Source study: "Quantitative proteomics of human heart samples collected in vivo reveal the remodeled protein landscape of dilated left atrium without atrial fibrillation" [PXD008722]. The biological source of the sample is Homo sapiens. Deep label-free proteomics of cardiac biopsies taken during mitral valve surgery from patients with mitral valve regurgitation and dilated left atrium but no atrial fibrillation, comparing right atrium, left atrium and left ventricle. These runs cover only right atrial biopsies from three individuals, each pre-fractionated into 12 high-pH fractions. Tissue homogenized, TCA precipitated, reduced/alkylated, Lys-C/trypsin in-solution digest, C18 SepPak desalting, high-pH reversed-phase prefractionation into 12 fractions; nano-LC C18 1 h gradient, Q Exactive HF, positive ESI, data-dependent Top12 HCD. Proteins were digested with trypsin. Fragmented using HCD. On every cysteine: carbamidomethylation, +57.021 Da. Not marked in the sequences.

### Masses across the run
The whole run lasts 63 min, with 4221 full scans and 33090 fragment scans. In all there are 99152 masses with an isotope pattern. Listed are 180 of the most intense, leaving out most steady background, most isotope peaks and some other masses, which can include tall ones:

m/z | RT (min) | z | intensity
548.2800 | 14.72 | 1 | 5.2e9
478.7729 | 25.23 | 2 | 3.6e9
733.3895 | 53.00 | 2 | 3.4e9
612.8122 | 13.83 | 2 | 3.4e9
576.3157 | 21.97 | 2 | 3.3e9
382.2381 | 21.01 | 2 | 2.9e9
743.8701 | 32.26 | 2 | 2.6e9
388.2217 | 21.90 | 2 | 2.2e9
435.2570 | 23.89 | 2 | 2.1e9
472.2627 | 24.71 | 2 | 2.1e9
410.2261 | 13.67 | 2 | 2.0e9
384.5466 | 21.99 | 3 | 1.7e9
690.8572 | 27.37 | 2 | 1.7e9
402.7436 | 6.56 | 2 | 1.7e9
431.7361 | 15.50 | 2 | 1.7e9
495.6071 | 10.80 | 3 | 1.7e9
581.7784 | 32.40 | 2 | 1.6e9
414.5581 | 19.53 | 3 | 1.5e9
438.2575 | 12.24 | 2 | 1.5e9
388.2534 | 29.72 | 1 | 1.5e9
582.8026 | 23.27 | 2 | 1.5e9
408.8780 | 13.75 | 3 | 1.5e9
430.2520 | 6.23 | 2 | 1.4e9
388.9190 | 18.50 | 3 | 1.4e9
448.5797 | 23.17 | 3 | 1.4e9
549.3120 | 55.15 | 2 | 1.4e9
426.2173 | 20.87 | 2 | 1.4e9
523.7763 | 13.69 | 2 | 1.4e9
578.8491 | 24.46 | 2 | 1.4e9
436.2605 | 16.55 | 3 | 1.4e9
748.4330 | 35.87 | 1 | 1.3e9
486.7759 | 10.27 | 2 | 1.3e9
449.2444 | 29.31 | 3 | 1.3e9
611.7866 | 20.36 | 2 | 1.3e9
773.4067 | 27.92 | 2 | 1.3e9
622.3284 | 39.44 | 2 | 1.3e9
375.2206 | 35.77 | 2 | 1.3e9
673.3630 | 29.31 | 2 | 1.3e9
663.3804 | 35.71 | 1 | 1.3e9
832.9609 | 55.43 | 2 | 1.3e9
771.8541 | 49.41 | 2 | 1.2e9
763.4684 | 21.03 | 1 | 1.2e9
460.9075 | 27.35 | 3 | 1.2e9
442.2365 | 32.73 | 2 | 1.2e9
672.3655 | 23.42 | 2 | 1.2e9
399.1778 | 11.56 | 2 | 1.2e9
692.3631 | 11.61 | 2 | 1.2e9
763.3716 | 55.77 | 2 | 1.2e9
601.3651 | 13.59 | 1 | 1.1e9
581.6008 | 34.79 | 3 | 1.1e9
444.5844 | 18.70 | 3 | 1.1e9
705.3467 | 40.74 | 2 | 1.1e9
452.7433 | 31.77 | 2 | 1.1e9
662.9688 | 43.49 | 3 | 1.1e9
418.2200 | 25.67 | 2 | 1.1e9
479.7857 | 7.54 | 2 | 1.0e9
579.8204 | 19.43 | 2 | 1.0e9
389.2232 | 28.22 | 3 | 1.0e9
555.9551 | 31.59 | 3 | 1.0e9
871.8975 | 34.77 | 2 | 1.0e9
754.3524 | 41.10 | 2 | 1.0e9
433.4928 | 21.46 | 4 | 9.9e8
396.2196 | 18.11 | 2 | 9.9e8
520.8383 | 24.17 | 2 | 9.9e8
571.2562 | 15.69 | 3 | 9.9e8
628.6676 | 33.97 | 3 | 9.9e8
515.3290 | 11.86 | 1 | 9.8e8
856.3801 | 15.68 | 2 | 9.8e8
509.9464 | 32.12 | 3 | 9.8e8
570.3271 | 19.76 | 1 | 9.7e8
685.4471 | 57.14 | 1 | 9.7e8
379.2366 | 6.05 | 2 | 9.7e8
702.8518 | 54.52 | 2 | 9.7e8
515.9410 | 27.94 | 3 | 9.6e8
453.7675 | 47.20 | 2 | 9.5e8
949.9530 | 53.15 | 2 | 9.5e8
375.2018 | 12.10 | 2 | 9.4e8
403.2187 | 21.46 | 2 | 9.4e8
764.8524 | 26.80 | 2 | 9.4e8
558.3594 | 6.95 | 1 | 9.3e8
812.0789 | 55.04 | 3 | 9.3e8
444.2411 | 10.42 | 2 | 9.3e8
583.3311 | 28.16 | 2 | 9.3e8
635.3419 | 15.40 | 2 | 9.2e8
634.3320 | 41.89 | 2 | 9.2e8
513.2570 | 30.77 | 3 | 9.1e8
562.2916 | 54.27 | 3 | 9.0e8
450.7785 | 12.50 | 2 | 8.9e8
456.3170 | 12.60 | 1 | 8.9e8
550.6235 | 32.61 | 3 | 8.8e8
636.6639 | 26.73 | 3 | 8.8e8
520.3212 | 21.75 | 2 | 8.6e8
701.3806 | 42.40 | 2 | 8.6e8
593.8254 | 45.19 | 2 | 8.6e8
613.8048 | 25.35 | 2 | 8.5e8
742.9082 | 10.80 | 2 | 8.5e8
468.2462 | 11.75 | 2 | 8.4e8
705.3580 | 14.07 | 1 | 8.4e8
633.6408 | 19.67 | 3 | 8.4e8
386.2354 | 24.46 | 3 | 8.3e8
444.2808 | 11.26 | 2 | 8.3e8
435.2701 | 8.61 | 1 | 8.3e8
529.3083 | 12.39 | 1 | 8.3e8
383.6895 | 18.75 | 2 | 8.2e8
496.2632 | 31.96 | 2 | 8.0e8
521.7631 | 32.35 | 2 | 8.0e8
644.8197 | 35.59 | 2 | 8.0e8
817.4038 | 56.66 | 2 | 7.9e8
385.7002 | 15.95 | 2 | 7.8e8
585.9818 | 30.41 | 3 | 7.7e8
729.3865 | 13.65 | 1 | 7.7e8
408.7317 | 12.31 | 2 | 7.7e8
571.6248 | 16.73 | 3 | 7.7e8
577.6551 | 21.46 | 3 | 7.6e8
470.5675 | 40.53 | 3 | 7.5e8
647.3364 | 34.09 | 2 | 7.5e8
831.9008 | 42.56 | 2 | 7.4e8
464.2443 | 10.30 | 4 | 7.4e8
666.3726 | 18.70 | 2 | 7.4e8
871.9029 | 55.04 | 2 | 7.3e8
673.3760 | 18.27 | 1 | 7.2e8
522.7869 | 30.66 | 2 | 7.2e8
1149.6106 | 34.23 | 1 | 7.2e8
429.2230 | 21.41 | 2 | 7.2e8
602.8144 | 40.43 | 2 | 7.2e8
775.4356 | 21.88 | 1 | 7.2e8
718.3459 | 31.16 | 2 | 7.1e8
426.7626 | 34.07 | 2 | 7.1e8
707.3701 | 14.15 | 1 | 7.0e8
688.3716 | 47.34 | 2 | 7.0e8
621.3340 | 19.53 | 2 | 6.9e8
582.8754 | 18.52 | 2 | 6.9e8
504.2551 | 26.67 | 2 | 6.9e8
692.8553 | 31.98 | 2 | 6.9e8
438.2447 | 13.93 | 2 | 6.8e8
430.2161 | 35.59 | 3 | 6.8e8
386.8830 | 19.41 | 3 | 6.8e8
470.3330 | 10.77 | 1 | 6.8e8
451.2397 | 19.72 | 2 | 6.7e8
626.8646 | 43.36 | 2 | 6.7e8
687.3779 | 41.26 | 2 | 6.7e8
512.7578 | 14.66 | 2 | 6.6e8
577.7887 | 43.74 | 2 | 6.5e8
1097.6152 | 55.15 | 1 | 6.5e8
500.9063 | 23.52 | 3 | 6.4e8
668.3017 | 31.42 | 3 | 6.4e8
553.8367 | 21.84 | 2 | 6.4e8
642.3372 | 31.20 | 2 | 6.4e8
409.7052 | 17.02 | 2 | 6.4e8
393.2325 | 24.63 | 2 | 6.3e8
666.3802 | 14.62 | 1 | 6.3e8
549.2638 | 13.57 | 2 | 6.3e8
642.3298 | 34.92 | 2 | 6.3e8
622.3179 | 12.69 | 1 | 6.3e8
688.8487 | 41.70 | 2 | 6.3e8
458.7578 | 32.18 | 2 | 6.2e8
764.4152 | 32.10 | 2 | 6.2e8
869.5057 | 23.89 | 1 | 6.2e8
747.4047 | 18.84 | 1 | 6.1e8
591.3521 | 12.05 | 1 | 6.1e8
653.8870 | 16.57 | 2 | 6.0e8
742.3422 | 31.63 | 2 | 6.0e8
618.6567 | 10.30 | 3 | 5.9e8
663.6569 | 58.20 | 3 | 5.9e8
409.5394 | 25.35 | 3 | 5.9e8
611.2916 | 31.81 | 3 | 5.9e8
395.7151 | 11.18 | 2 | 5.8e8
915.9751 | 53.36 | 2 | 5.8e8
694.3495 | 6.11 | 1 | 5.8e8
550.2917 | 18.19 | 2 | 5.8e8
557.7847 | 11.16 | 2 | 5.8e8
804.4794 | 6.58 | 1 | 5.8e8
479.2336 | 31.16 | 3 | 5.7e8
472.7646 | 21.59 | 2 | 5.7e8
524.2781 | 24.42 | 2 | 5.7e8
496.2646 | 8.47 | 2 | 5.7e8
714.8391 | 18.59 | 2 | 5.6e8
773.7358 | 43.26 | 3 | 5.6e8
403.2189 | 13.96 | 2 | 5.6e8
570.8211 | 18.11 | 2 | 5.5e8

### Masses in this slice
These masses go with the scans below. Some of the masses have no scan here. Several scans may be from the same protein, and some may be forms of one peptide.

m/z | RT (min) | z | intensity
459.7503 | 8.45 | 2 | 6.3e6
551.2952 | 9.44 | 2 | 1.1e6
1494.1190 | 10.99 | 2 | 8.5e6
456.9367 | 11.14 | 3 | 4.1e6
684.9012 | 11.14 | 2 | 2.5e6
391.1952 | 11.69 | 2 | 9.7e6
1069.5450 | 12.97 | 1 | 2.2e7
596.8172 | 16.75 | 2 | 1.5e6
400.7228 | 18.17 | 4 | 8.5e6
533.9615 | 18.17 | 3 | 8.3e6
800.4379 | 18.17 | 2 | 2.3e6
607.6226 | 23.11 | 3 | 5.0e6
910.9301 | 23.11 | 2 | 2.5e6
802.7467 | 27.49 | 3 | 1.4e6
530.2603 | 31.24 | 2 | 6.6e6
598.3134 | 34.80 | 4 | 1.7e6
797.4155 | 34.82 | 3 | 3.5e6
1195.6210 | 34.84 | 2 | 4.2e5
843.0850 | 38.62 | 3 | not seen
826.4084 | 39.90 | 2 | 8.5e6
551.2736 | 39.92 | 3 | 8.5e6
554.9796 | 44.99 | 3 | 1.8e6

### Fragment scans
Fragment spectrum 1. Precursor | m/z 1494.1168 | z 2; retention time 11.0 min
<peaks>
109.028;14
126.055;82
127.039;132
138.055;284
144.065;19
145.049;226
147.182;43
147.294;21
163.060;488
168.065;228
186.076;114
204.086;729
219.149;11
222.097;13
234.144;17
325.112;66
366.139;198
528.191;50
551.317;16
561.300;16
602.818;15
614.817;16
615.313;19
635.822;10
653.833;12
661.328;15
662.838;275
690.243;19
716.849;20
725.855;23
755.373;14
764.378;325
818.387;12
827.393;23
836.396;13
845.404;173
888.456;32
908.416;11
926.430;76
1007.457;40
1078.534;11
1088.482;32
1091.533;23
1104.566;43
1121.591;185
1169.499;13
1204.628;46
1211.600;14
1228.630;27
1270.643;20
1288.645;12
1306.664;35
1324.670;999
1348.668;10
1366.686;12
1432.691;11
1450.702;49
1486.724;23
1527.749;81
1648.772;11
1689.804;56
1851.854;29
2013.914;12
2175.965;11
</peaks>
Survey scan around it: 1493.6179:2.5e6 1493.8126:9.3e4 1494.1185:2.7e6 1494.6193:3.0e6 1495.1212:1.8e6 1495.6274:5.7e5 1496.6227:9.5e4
Top candidate: VFNGKDN(HexNAc2Hex9)ISK with an M+1 precursor
Reliability: 90%
Not ruled out: -
Annotation: 138.055 = HexNAc fragment; 144.065 = HexNAc fragment; 168.065 = HexNAc-2H2O; 186.076 = HexNAc-H2O; 204.086 = HexNAc; 219.149 = a2; 234.144 = y2; 366.139 = HexHexNAc; 528.191 = Hex2HexNAc; 561.300 = Y0^2+; 661.328 = b6; 662.838 = Y1^2+; 764.378 = Y2^2+; 845.404 = Y3^2+; 888.456 = b8; 926.430 = Y4^2+; 1007.457 = Y5^2+; 1121.591 = Y0; 1324.670 = Y1; 1527.749 = Y2; 1689.804 = Y3; 1851.854 = Y4; 2013.914 = Y5

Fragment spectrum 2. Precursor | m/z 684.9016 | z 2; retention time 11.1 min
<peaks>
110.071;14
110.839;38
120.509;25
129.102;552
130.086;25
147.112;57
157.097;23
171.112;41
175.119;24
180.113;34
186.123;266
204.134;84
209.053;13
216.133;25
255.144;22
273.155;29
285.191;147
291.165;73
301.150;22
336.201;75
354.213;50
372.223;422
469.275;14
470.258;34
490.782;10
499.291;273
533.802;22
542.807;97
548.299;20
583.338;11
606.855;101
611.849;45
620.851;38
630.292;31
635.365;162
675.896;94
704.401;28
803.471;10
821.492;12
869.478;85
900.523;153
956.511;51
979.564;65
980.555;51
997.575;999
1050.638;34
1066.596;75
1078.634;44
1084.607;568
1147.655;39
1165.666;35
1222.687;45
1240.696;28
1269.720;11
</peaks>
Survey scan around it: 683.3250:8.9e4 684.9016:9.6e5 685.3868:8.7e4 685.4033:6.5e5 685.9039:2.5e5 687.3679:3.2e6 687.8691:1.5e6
Top candidate: VGKSPPVRGSLSGK
Reliability: 99%
Not ruled out: -
Annotation: 129.102 = a2; 130.086 = y1-NH3; 147.112 = y1; 157.097 = b2; 186.123 = y2-H2O; 204.134 = y2; 216.133 = internal KS; 273.155 = y3-H2O; 285.191 = b3; 291.165 = y3; 354.213 = b4-H2O; 372.223 = b4; 469.275 = b5; 490.782 = y10-NH3^2+; 499.291 = y10^2+; 533.802 = y11-H2O^2+; 542.807 = y11^2+; 548.299 = y6; 583.338 = b12^2+; 606.855 = y12^2+; 611.849 = b13^2+; 635.365 = y13^2+; 675.896 = precursor-H2O^2+; 704.401 = y7; 803.471 = y8; 821.492 = b8; 900.523 = y9; 979.564 = y10-H2O; 980.555 = y10-NH3; 997.575 = y10; 1050.638 = a11; 1066.596 = y11-H2O; 1078.634 = b11; 1084.607 = y11; 1147.655 = b12-H2O; 1165.666 = b12; 1222.687 = b13; 1269.720 = y13

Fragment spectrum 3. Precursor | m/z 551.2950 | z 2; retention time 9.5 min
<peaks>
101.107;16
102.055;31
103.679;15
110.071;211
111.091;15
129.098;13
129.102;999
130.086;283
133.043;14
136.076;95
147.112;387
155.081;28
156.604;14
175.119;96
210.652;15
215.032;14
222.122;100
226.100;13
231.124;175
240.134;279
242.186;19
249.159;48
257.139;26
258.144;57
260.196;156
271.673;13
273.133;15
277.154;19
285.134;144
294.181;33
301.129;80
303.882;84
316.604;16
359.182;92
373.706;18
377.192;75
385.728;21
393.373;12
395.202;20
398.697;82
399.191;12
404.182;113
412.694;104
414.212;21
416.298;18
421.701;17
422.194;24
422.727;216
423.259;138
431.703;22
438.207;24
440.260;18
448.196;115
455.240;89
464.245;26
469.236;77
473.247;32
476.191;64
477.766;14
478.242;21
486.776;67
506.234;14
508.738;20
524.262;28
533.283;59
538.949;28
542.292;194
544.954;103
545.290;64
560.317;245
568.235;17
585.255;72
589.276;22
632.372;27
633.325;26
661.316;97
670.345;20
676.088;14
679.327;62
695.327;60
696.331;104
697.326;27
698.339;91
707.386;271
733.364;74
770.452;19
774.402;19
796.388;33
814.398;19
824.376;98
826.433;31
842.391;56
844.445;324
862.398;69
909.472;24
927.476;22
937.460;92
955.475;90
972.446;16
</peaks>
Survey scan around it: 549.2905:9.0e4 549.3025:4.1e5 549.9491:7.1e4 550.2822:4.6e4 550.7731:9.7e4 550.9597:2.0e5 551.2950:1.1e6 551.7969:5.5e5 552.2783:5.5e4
Top candidate: EKHFHYLK
Reliability: 99%
Not ruled out: -
Annotation: 101.107 = imm. K; 102.055 = a1; 110.071 = imm. H; 129.102 = y1-H2O; 130.086 = y1-NH3; 136.076 = imm. Y; 147.112 = y1; 240.134 = b2-H2O; 242.186 = y2-H2O; 249.159 = internal YL-CO; 257.139 = internal HF-CO; 258.144 = b2; 260.196 = y2; 273.133 = internal HY-CO; 277.154 = internal YL; 285.134 = internal HF; 301.129 = internal HY; 377.192 = b3-H2O; 395.202 = b3; 412.694 = b6-H2O^2+; 414.212 = y6-NH3^2+; 421.701 = b6^2+; 422.194 = internal HFH; 422.727 = y6^2+; 423.259 = y3; 448.196 = internal FHY; 469.236 = b7-H2O^2+; 478.242 = b7^2+; 486.776 = y7^2+; 524.262 = b4-H2O; 542.292 = precursor-H2O^2+; 560.317 = y4; 585.255 = internal HFHY; 661.316 = b5-H2O; 679.327 = b5; 707.386 = y5; 814.398 = a6; 824.376 = b6-H2O; 842.391 = b6; 844.445 = y6; 927.476 = a7; 937.460 = b7-H2O; 955.475 = b7

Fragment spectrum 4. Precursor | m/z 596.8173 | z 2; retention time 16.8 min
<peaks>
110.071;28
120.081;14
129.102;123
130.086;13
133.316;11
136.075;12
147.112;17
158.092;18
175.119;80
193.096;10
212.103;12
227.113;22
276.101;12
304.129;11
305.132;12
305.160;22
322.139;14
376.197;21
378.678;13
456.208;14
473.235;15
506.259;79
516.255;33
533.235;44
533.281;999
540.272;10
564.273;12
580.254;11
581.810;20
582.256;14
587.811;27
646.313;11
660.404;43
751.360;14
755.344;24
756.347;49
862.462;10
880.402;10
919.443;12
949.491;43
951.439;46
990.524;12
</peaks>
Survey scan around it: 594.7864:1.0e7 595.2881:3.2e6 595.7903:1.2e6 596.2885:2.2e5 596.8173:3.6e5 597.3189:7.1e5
Top candidate: SRSSDIVSSVR
Reliability: 99%
Not ruled out: -
Annotation: 158.092 = y1-NH3; 175.119 = y1; 227.113 = b2-NH3; 533.235 = b5; 587.811 = precursor-H2O^2+; 646.313 = b6; 660.404 = y6; 862.462 = y8; 919.443 = b9; 949.491 = y9

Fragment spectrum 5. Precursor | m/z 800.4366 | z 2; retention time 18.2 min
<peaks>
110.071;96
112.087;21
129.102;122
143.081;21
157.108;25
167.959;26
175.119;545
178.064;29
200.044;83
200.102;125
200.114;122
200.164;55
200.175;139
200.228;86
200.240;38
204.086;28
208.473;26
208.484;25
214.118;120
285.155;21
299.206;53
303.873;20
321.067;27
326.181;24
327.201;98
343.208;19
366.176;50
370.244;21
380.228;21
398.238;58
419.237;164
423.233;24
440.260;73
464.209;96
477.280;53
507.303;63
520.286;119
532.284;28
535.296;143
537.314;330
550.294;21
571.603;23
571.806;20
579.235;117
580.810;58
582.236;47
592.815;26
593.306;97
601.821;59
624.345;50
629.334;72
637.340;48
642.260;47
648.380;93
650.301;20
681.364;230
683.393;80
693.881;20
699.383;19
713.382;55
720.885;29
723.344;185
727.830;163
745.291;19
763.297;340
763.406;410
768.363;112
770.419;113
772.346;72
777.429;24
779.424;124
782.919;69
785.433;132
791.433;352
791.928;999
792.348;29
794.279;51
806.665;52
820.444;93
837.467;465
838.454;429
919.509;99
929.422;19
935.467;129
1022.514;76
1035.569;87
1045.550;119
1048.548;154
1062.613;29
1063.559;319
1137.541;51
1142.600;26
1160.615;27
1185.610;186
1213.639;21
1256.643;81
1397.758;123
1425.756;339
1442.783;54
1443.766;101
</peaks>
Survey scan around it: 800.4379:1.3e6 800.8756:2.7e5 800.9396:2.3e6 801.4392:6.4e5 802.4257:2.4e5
Top candidate: AAALAHLDRGSPPPAR
Reliability: 99%
Not ruled out: -
Annotation: 110.071 = imm. H; 112.087 = imm. R-NH3; 143.081 = b2; 157.108 = y1-H2O; 175.119 = y1; 214.118 = b3; 299.206 = a4; 326.181 = y3-NH3; 327.201 = b4; 343.208 = y3; 366.176 = internal HLD; 370.244 = a5; 380.228 = b5-H2O; 398.238 = b5; 419.237 = y8^2+; 423.233 = y4-NH3; 440.260 = y4; 507.303 = a6; 520.286 = y5-NH3; 532.284 = b11^2+; 535.296 = b6; 537.314 = y5; 571.806 = b12-H2O^2+; 580.810 = b12^2+; 592.815 = y11-H2O^2+; 593.306 = y11-NH3^2+; 601.821 = y11^2+; 624.345 = y6; 629.334 = b13^2+; 637.340 = y12^2+; 648.380 = b7; 681.364 = y7; 693.881 = y13^2+; 713.382 = b15^2+; 720.885 = y14-NH3^2+; 763.406 = b8; 791.433 = precursor-H2O^2+; 791.928 = precursor-NH3^2+; 820.444 = y8-NH3; 837.467 = y8; 919.509 = b9; 935.467 = y9-NH3; 1035.569 = a11; 1045.550 = b11-H2O; 1048.548 = y10-NH3; 1063.559 = b11; 1142.600 = b12-H2O; 1160.615 = b12; 1185.610 = y11-NH3; 1256.643 = y12-NH3; 1397.758 = a15; 1425.756 = b15

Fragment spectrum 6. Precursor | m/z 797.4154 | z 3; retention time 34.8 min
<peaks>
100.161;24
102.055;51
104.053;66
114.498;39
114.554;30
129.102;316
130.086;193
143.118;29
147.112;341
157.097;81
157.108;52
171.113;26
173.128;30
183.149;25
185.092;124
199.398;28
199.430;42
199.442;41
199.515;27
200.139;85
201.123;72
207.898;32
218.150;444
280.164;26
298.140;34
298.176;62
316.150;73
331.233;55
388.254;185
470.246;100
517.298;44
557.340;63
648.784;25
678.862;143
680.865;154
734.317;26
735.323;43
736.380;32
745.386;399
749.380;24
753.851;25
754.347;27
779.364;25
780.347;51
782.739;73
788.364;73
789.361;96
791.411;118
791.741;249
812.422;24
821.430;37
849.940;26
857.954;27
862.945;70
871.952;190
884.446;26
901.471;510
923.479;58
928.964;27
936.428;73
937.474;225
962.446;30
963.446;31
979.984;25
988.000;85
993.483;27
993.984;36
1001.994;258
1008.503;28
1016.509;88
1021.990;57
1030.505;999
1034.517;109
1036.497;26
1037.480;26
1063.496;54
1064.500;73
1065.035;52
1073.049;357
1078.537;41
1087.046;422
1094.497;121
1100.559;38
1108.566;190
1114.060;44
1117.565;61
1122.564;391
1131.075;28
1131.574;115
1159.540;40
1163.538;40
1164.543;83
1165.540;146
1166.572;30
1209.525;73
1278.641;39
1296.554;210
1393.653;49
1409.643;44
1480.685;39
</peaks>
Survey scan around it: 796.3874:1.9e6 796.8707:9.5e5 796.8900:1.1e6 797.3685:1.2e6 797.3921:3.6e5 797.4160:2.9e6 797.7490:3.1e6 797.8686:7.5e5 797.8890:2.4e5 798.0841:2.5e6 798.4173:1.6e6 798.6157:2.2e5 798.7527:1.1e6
Top candidate: RSITVTQDEGIRPSTTMEGLAK
Reliability: 99%
Not ruled out: -
Annotation: 102.055 = imm. E; 104.053 = imm. M; 129.102 = y1-H2O; 130.086 = y1-NH3; 143.118 = internal GI-CO; 147.112 = y1; 157.097 = internal PS-CO; 171.113 = internal GI; 185.092 = internal PS; 200.139 = y2-H2O; 201.123 = y2-NH3; 218.150 = y2; 331.233 = y3; 388.254 = y4; 517.298 = y5; 557.340 = b5; 678.862 = b12^2+; 680.865 = y13^2+; 736.380 = y14-H2O^2+; 745.386 = y14^2+; 749.380 = y7; 791.411 = precursor-H2O^3+; 791.741 = precursor-NH3^3+; 812.422 = b15-H2O^2+; 821.430 = b15^2+; 862.945 = b16-H2O^2+; 871.952 = b16^2+; 884.446 = b8-NH3; 901.471 = b8; 928.964 = b17-NH3^2+; 993.483 = b18-NH3^2+; 993.984 = b18-NH3^2+ 13C; 1001.994 = b18^2+; 1008.503 = y19-H2O^2+; 1016.509 = y10-H2O; 1021.990 = b19-NH3^2+; 1030.505 = b9; 1034.517 = y10; 1078.537 = b20-NH3^2+; 1087.046 = b20^2+; 1108.566 = y21-H2O^2+; 1114.060 = b21-NH3^2+; 1117.565 = y21^2+; 1122.564 = b21^2+

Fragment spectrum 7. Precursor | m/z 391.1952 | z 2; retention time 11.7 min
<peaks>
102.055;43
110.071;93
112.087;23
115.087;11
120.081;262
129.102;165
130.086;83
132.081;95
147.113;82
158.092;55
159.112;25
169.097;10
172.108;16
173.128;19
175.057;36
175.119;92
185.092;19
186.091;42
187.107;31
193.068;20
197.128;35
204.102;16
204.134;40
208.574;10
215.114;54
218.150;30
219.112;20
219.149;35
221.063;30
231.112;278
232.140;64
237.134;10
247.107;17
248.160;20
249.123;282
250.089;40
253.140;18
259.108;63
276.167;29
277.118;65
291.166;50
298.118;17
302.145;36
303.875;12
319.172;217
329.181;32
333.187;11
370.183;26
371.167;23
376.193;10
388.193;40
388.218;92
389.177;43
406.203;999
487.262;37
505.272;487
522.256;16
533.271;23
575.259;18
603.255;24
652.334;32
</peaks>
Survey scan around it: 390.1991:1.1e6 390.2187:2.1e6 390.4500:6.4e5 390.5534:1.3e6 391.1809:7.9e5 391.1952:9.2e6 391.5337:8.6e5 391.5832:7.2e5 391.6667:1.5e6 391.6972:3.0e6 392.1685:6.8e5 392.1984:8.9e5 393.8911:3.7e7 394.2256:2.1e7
Top candidate: EFVSSGR
Reliability: 99%
Not ruled out: -
Annotation: 102.055 = a1; 112.087 = imm. R-NH3; 120.081 = imm. F; 158.092 = y1-NH3; 159.112 = internal VS-CO; 169.097 = internal VS-H2O; 175.119 = y1; 187.107 = internal VS; 215.114 = y2-NH3; 232.140 = y2; 249.123 = a2; 253.140 = y5^2+; 259.108 = b2-H2O; 277.118 = b2; 302.145 = y3-NH3; 319.172 = y3; 388.193 = y4-H2O; 389.177 = y4-NH3; 406.203 = y4; 487.262 = y5-H2O; 505.272 = y5; 652.334 = y6

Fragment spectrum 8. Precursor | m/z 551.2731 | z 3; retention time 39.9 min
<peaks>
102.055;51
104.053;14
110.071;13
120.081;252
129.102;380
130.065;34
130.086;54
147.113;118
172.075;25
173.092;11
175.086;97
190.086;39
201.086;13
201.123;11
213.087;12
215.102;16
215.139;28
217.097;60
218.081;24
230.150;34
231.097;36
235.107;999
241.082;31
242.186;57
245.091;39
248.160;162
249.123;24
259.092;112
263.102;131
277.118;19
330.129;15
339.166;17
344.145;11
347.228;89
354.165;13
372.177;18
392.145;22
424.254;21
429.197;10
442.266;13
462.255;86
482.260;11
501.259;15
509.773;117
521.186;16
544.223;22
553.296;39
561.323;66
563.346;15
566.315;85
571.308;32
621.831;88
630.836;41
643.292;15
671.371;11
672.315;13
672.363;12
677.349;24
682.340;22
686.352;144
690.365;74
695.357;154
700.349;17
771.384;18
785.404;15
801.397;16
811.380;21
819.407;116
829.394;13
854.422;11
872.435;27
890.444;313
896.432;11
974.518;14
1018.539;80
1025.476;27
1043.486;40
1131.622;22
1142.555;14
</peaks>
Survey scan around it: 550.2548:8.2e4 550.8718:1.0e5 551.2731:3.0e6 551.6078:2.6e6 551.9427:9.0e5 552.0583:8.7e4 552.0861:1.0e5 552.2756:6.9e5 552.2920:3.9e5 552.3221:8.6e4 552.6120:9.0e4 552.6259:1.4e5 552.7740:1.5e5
Top candidate: DFEELKAEEVDVTK
Reliability: 99%
Not ruled out: -
Annotation: 102.055 = imm. E; 120.081 = imm. F; 129.102 = y1-H2O; 130.086 = y1-NH3; 147.113 = y1; 173.092 = internal AE-CO; 201.086 = internal AE; 201.123 = internal VT; 215.102 = internal VD; 230.150 = y2-H2O; 231.097 = internal EE-CO; 235.107 = a2; 241.082 = internal EE-H2O; 242.186 = internal LK; 245.091 = b2-H2O; 248.160 = y2; 249.123 = internal FE-CO; 259.092 = internal EE; 263.102 = b2; 277.118 = internal FE; 330.129 = internal AEE; 344.145 = internal EVD; 347.228 = y3; 354.165 = internal EEL-H2O; 372.177 = internal EEL; 392.145 = b3; 429.197 = internal AEEV; 442.266 = internal ELKA; 462.255 = y4; 501.259 = y9-NH3^2+; 509.773 = y9^2+; 521.186 = b4; 561.323 = y5; 566.315 = y10^2+; 621.831 = y11-H2O^2+; 630.836 = y11^2+; 686.352 = y12-H2O^2+; 690.365 = y6; 695.357 = y12^2+; 801.397 = y7-H2O; 819.407 = y7; 872.435 = y8-H2O; 890.444 = y8; 1018.539 = y9; 1131.622 = y10

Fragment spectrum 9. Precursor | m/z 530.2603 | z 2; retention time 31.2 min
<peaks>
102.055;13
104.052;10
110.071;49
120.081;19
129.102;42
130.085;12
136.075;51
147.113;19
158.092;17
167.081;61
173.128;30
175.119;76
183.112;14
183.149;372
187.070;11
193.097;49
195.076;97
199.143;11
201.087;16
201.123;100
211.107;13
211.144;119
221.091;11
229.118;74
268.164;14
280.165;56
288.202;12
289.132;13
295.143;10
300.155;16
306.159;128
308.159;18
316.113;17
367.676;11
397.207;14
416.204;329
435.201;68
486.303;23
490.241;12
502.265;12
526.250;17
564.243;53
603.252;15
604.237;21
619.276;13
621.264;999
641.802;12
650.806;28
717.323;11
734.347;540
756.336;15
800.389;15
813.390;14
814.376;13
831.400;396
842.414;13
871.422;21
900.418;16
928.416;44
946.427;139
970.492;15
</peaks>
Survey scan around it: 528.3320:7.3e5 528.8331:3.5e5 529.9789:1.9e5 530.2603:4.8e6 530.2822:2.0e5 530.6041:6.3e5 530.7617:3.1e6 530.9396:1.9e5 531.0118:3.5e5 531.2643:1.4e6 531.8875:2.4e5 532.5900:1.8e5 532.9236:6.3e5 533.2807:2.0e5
Top candidate: no reliable match

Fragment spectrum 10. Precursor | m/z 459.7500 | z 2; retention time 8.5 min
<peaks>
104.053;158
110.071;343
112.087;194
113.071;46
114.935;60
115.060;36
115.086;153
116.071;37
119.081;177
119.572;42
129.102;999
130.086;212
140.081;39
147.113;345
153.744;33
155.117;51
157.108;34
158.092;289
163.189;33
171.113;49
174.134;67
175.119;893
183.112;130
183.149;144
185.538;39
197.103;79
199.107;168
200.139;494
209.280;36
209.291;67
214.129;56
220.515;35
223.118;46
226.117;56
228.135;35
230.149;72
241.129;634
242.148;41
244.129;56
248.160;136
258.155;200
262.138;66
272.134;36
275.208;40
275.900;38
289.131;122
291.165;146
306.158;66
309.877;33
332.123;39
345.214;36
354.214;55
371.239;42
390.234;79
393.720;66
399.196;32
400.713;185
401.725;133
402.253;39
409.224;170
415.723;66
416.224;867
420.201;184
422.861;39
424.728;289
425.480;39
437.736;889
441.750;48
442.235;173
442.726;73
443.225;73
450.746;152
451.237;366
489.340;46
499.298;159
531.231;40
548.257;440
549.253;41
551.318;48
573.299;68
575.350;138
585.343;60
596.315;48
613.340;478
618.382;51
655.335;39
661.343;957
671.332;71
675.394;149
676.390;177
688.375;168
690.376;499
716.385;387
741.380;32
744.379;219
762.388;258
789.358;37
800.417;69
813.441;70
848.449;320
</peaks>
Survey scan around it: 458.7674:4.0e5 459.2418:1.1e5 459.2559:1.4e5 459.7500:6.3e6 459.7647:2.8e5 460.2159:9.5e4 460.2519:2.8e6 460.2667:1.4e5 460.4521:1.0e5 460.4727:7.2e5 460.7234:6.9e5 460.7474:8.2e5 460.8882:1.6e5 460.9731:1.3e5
Top candidate: TRIQNMR
Reliability: 99%
Not ruled out: -
Annotation: 104.053 = imm. M; 112.087 = imm. R-NH3; 157.108 = y1-H2O; 158.092 = y1-NH3; 175.119 = y1; 241.129 = b2-NH3; 258.155 = b2; 289.131 = y2-NH3; 306.158 = y2; 354.214 = b3-NH3; 371.239 = b3; 400.713 = y6-NH3^2+; 409.224 = y6^2+; 420.201 = y3; 450.746 = precursor-H2O^2+; 451.237 = precursor-NH3^2+; 499.298 = b4; 531.231 = y4-NH3; 548.257 = y4; 585.343 = a5; 596.315 = b5-NH3; 613.340 = b5; 661.343 = y5; 716.385 = a6; 744.379 = b6; 800.417 = y6-NH3

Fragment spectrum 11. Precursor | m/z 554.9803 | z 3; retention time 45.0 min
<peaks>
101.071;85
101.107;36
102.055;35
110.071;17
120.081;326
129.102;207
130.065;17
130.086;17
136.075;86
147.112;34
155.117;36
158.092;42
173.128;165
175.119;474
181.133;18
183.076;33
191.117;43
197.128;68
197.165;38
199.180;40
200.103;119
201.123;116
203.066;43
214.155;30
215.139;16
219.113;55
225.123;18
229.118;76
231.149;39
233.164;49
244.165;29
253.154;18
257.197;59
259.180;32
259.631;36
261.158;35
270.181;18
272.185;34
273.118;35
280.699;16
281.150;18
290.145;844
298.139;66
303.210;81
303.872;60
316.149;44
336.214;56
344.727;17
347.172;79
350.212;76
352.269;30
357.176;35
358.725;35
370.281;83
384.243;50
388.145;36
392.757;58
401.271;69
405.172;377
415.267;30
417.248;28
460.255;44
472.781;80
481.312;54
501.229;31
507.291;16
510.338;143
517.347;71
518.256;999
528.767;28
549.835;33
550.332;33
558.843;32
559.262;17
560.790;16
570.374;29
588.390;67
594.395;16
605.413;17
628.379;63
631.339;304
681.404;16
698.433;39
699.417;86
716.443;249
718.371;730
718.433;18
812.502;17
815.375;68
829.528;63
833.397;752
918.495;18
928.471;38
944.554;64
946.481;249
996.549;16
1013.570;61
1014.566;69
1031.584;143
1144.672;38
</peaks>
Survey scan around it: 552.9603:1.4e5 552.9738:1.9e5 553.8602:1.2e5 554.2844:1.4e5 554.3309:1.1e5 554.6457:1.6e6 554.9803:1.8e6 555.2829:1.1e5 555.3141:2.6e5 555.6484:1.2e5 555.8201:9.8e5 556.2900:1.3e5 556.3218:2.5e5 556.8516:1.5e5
Top candidate: KKIFAQLDSIIDDR with an M+1 precursor
Reliability: 99%
Not ruled out: -
Annotation: 101.071 = imm. Q; 101.107 = a1; 120.081 = imm. F; 129.102 = b2^2+; 158.092 = y1-NH3; 173.128 = internal SI-CO; 175.119 = y1; 191.117 = internal FA-CO; 200.103 = internal AQ; 201.123 = internal SI; 203.066 = internal DS; 219.113 = internal FA; 229.118 = internal LD; 233.164 = internal IF-CO; 257.197 = b2; 259.180 = b4^2+; 259.631 = y4^2+; 261.158 = internal IF; 273.118 = y2-NH3; 290.145 = y2; 298.139 = internal LDS-H2O; 316.149 = internal LDS; 347.172 = internal FAQ; 350.212 = b6-NH3^2+; 352.269 = b3-H2O; 357.176 = internal QLD; 358.725 = b6^2+; 370.281 = b3; 388.145 = y3-NH3; 405.172 = y3; 415.267 = b7^2+; 460.255 = internal IFAQ; 472.781 = b8^2+; 501.229 = y4-NH3; 507.291 = b9-H2O^2+; 517.347 = b4; 518.256 = y4; 528.767 = y9-H2O^2+; 570.374 = b5-H2O; 588.390 = b5; 631.339 = y5; 698.433 = b6-H2O; 699.417 = b6-NH3; 716.443 = b6; 718.371 = y6; 812.502 = b7-NH3; 829.528 = b7; 833.397 = y7; 928.471 = y8-H2O; 944.554 = b8; 946.481 = y8; 1013.570 = b9-H2O; 1014.566 = b9-NH3; 1031.584 = b9; 1144.672 = b10

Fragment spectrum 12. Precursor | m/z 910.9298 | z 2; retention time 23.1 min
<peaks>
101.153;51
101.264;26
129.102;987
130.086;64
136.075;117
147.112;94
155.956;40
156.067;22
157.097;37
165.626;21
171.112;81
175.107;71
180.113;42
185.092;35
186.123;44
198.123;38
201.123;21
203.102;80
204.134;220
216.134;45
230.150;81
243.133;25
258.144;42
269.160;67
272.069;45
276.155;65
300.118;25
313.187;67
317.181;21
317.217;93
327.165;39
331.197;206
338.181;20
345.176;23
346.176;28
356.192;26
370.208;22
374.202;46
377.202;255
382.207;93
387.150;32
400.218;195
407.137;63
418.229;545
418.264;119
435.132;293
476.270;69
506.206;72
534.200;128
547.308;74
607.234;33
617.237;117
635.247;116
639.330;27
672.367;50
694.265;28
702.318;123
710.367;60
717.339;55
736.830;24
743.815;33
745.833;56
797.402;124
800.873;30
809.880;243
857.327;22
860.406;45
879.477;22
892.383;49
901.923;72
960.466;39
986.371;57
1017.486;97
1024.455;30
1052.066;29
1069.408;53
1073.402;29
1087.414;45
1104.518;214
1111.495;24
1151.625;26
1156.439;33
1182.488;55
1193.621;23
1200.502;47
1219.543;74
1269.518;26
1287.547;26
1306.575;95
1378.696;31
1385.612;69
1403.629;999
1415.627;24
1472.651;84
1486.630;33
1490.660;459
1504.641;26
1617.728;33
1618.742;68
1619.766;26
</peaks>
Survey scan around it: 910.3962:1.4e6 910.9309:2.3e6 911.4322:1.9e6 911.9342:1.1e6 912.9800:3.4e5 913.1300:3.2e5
Top candidate: TTKSPSDSGYSYETIGK
Reliability: 99%
Not ruled out: -
Annotation: 129.102 = y1-H2O; 130.086 = y1-NH3; 136.075 = imm. Y; 147.112 = y1; 171.112 = internal IG; 175.107 = a2; 185.092 = b2-H2O; 186.123 = y2-H2O; 198.123 = internal KS-H2O; 203.102 = b2; 204.134 = y2; 216.134 = internal KS; 230.150 = internal TK; 300.118 = internal PSD; 313.187 = b3-H2O; 317.181 = internal TKS; 317.217 = y3; 331.197 = b3; 387.150 = internal SPSD; 400.218 = b4-H2O; 418.229 = b4; 418.264 = y4; 547.308 = y5; 607.234 = internal PSDSGY; 702.318 = y13^2+; 710.367 = y6; 717.339 = b7; 736.830 = y14-H2O^2+; 743.815 = b14-H2O^2+; 745.833 = y14^2+; 797.402 = y7; 800.873 = y15-H2O^2+; 809.880 = y15^2+; 860.406 = y16^2+; 901.923 = precursor-H2O^2+; 960.466 = y8; 1017.486 = y9; 1024.455 = b10; 1104.518 = y10; 1111.495 = b11; 1219.543 = y11; 1306.575 = y12; 1403.629 = y13; 1472.651 = y14-H2O; 1486.630 = b14-H2O; 1490.660 = y14; 1504.641 = b14; 1617.728 = b15; 1618.742 = y15

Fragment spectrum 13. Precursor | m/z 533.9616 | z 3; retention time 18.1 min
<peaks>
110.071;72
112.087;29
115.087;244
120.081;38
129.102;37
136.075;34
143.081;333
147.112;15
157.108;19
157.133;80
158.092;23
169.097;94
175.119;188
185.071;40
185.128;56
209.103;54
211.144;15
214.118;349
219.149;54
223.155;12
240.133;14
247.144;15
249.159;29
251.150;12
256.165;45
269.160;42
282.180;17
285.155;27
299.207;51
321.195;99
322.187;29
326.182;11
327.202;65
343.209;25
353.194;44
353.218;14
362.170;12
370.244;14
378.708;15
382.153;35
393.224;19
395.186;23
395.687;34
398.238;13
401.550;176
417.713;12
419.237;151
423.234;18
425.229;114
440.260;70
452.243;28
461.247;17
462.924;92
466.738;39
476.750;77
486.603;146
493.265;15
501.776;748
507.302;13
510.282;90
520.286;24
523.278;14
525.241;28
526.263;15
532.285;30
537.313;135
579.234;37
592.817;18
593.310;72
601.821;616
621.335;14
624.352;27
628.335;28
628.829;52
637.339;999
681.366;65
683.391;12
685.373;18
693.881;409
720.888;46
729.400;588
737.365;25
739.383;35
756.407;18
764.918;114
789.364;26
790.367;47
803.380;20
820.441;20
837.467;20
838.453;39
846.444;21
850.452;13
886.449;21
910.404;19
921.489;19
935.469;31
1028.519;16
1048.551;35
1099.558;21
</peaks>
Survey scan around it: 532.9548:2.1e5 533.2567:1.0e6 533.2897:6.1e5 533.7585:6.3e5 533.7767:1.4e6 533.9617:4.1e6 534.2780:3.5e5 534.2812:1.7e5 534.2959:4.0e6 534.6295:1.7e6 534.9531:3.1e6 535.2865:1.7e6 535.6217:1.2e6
The same neutral mass as scan 5, in a different charge state and at about the same time. The peaks in common include that scan's y4, y5, y7, y8, y8^2+, y11^2+, y12^2+ and y13^2+.
Top candidate: AAALAHLDRGSPPPAR
Reliability: 99%
Not ruled out: -
Annotation: 110.071 = imm. H; 112.087 = imm. R-NH3; 115.087 = a2; 143.081 = b2; 157.108 = y1-H2O; 157.133 = internal AL-CO; 158.092 = y1-NH3; 169.097 = internal PA; 175.119 = y1; 185.128 = internal AL; 209.103 = internal AH; 214.118 = b3; 223.155 = internal HL-CO; 251.150 = internal HL; 256.165 = internal AAL; 269.160 = y5^2+; 299.207 = a4; 322.187 = internal LAH; 326.182 = y3-NH3; 327.202 = b4; 343.209 = y3; 370.244 = a5; 393.224 = internal ALAH; 398.238 = b5; 419.237 = y8^2+; 423.234 = y4-NH3; 440.260 = y4; 462.924 = y13^3+; 476.750 = y9^2+; 486.603 = y14^3+; 510.282 = y15^3+; 520.286 = y5-NH3; 523.278 = b11-H2O^2+; 532.285 = b11^2+; 537.313 = y5; 592.817 = y11-H2O^2+; 593.310 = y11-NH3^2+; 601.821 = y11^2+; 628.335 = y12-H2O^2+; 628.829 = y12-NH3^2+; 637.339 = y12^2+; 681.366 = y7; 685.373 = y13-NH3^2+; 693.881 = y13^2+; 720.888 = y14-NH3^2+; 729.400 = y14^2+; 756.407 = y15-NH3^2+; 764.918 = y15^2+; 820.441 = y8-NH3; 837.467 = y8; 935.469 = y9-NH3; 1048.551 = y10-NH3

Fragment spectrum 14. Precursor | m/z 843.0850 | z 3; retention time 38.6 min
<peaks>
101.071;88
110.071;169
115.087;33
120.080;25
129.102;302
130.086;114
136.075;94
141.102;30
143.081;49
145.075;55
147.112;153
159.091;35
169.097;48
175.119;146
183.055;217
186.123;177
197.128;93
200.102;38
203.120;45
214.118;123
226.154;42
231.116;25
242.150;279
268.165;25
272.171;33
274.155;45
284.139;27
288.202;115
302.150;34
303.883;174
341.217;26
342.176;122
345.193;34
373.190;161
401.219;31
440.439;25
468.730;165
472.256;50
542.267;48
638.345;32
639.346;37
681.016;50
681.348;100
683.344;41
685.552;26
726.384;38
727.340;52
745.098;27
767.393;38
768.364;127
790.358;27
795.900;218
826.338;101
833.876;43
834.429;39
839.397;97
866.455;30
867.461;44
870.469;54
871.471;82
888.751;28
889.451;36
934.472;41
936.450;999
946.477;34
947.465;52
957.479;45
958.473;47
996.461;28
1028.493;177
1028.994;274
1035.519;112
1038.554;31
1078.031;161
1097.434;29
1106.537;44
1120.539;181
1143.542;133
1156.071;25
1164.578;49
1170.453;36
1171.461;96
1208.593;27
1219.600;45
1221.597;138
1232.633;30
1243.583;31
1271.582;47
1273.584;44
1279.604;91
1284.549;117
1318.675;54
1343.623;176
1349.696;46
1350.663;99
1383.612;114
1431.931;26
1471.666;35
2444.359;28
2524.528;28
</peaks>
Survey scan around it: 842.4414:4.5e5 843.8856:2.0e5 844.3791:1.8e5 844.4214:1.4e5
Top candidate: AAVMVYDDANKKWVPAGGSTGFSR
Reliability: 99%
Not ruled out: -
Annotation: 115.087 = a2; 120.080 = imm. F; 136.075 = imm. Y; 143.081 = b2; 159.091 = imm. W; 175.119 = y1; 242.150 = b3; 268.165 = internal VPA; 302.150 = internal AVM; 345.193 = a4; 373.190 = b4; 401.219 = internal AVMV; 468.730 = y10^2+; 472.256 = b5; 768.364 = y8; 839.397 = y9; 889.451 = y17^2+; 936.450 = y10; 1028.493 = y19^2+; 1028.994 = y19^2+ 13C; 1035.519 = y11; 1078.031 = y20^2+; 1143.542 = y21^2+; 1219.600 = y23-H2O^2+; 1221.597 = y12; 1349.696 = y13

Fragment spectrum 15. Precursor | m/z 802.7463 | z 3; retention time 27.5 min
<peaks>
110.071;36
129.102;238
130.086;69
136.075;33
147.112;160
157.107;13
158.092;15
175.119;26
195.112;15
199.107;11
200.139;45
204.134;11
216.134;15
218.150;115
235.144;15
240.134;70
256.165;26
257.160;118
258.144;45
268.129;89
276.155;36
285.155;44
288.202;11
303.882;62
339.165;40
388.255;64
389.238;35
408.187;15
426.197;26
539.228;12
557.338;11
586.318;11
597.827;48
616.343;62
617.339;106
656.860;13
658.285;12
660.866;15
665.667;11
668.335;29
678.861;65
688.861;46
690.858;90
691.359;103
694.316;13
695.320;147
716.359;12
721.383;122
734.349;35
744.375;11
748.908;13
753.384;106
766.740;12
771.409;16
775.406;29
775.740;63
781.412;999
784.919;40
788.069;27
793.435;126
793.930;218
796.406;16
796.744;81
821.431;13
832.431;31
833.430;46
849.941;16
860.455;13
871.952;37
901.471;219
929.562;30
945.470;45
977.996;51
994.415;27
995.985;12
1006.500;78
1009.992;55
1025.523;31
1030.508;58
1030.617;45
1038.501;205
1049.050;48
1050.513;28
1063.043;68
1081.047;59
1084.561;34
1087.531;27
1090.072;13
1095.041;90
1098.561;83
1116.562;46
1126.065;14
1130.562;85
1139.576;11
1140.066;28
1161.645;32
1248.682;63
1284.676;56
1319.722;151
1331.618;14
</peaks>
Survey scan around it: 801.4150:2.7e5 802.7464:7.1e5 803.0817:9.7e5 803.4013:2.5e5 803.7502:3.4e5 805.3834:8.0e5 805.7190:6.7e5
Relative to scan 6, this peptide measures about 15.99 Da heavier. The peaks in common include that scan's b8, b9, b12^2+, b15^2+, b16^2+, y1, y2 and y4. Moved by the same mass, divided by the ion's charge: scan 6's b18^2+ to 1009.992, b20^2+ to 1095.041, b21^2+ to 1130.562, y10 to 1050.513, y13^2+ to 688.861.
Top candidate: RSITVTQDEGIRPSTTM(ox)EGLAK
Reliability: 99%
Not ruled out: -
Annotation: 129.102 = y1-H2O; 130.086 = y1-NH3; 147.112 = y1; 200.139 = y2-H2O; 218.150 = y2; 388.255 = y4; 557.338 = b5; 656.860 = y13-CH4SO^2+; 678.861 = b12^2+; 688.861 = y13^2+; 721.383 = y14-CH4SO^2+; 744.375 = y14-H2O^2+; 753.384 = y14^2+; 781.412 = precursor-CH4SO^3+; 796.744 = precursor-H2O^3+; 821.431 = b15^2+; 871.952 = b16^2+; 901.471 = b8; 945.470 = b17^2+; 1009.992 = b18^2+; 1030.508 = b9; 1038.501 = b19^2+; 1050.513 = y10; 1087.531 = b10; 1095.041 = b20^2+; 1116.562 = y21-H2O^2+; 1130.562 = b21^2+

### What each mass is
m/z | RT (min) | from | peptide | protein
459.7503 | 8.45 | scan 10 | TRIQNMR | SLC25A11
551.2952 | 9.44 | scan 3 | EKHFHYLK | FNTB
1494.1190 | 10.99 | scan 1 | VFNGKDN(HexNAc2Hex9)ISK with an M+1 precursor | CD36
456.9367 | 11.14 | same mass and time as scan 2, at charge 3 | VGKSPPVRGSLSGK | VCAN
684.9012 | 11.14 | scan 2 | VGKSPPVRGSLSGK | VCAN
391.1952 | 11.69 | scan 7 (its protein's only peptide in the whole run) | EFVSSGR | C1RL (rests on one peptide)
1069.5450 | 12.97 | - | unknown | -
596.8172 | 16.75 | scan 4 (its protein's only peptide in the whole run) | SRSSDIVSSVR | GAPVD1 (rests on one peptide)
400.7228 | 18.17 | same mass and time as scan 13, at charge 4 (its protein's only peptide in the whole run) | AAALAHLDRGSPPPAR | AOC3 (or a close relative) (rests on one peptide)
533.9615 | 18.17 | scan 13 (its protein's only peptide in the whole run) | AAALAHLDRGSPPPAR | AOC3 (or a close relative) (rests on one peptide)
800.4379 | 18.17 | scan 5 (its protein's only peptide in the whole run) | AAALAHLDRGSPPPAR | AOC3 (or a close relative) (rests on one peptide)
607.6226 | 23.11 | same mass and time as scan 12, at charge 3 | TTKSPSDSGYSYETIGK | MAP1B
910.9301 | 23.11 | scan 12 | TTKSPSDSGYSYETIGK | MAP1B
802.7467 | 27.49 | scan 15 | RSITVTQDEGIRPSTTM(ox)EGLAK | ACAA1
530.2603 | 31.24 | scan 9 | unknown | -
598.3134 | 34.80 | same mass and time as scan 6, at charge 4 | RSITVTQDEGIRPSTTMEGLAK | ACAA1
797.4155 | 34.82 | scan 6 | RSITVTQDEGIRPSTTMEGLAK | ACAA1
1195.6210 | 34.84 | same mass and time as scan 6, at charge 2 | RSITVTQDEGIRPSTTMEGLAK | ACAA1
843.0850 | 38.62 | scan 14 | AAVMVYDDANKKWVPAGGSTGFSR | ENAH
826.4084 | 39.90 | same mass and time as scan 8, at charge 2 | DFEELKAEEVDVTK | MAP1B
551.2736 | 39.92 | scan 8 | DFEELKAEEVDVTK | MAP1B
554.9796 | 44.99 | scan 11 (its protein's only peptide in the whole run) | KKIFAQLDSIIDDR with an M+1 precursor | CRYL1 (rests on one peptide)

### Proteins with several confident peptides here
- Scans 8 and 12: 2 peptides of Microtubule-associated protein 1B (MAP1B, P46821). These scans cover residues 839-852 and 1912-1928 of its 2468 residues.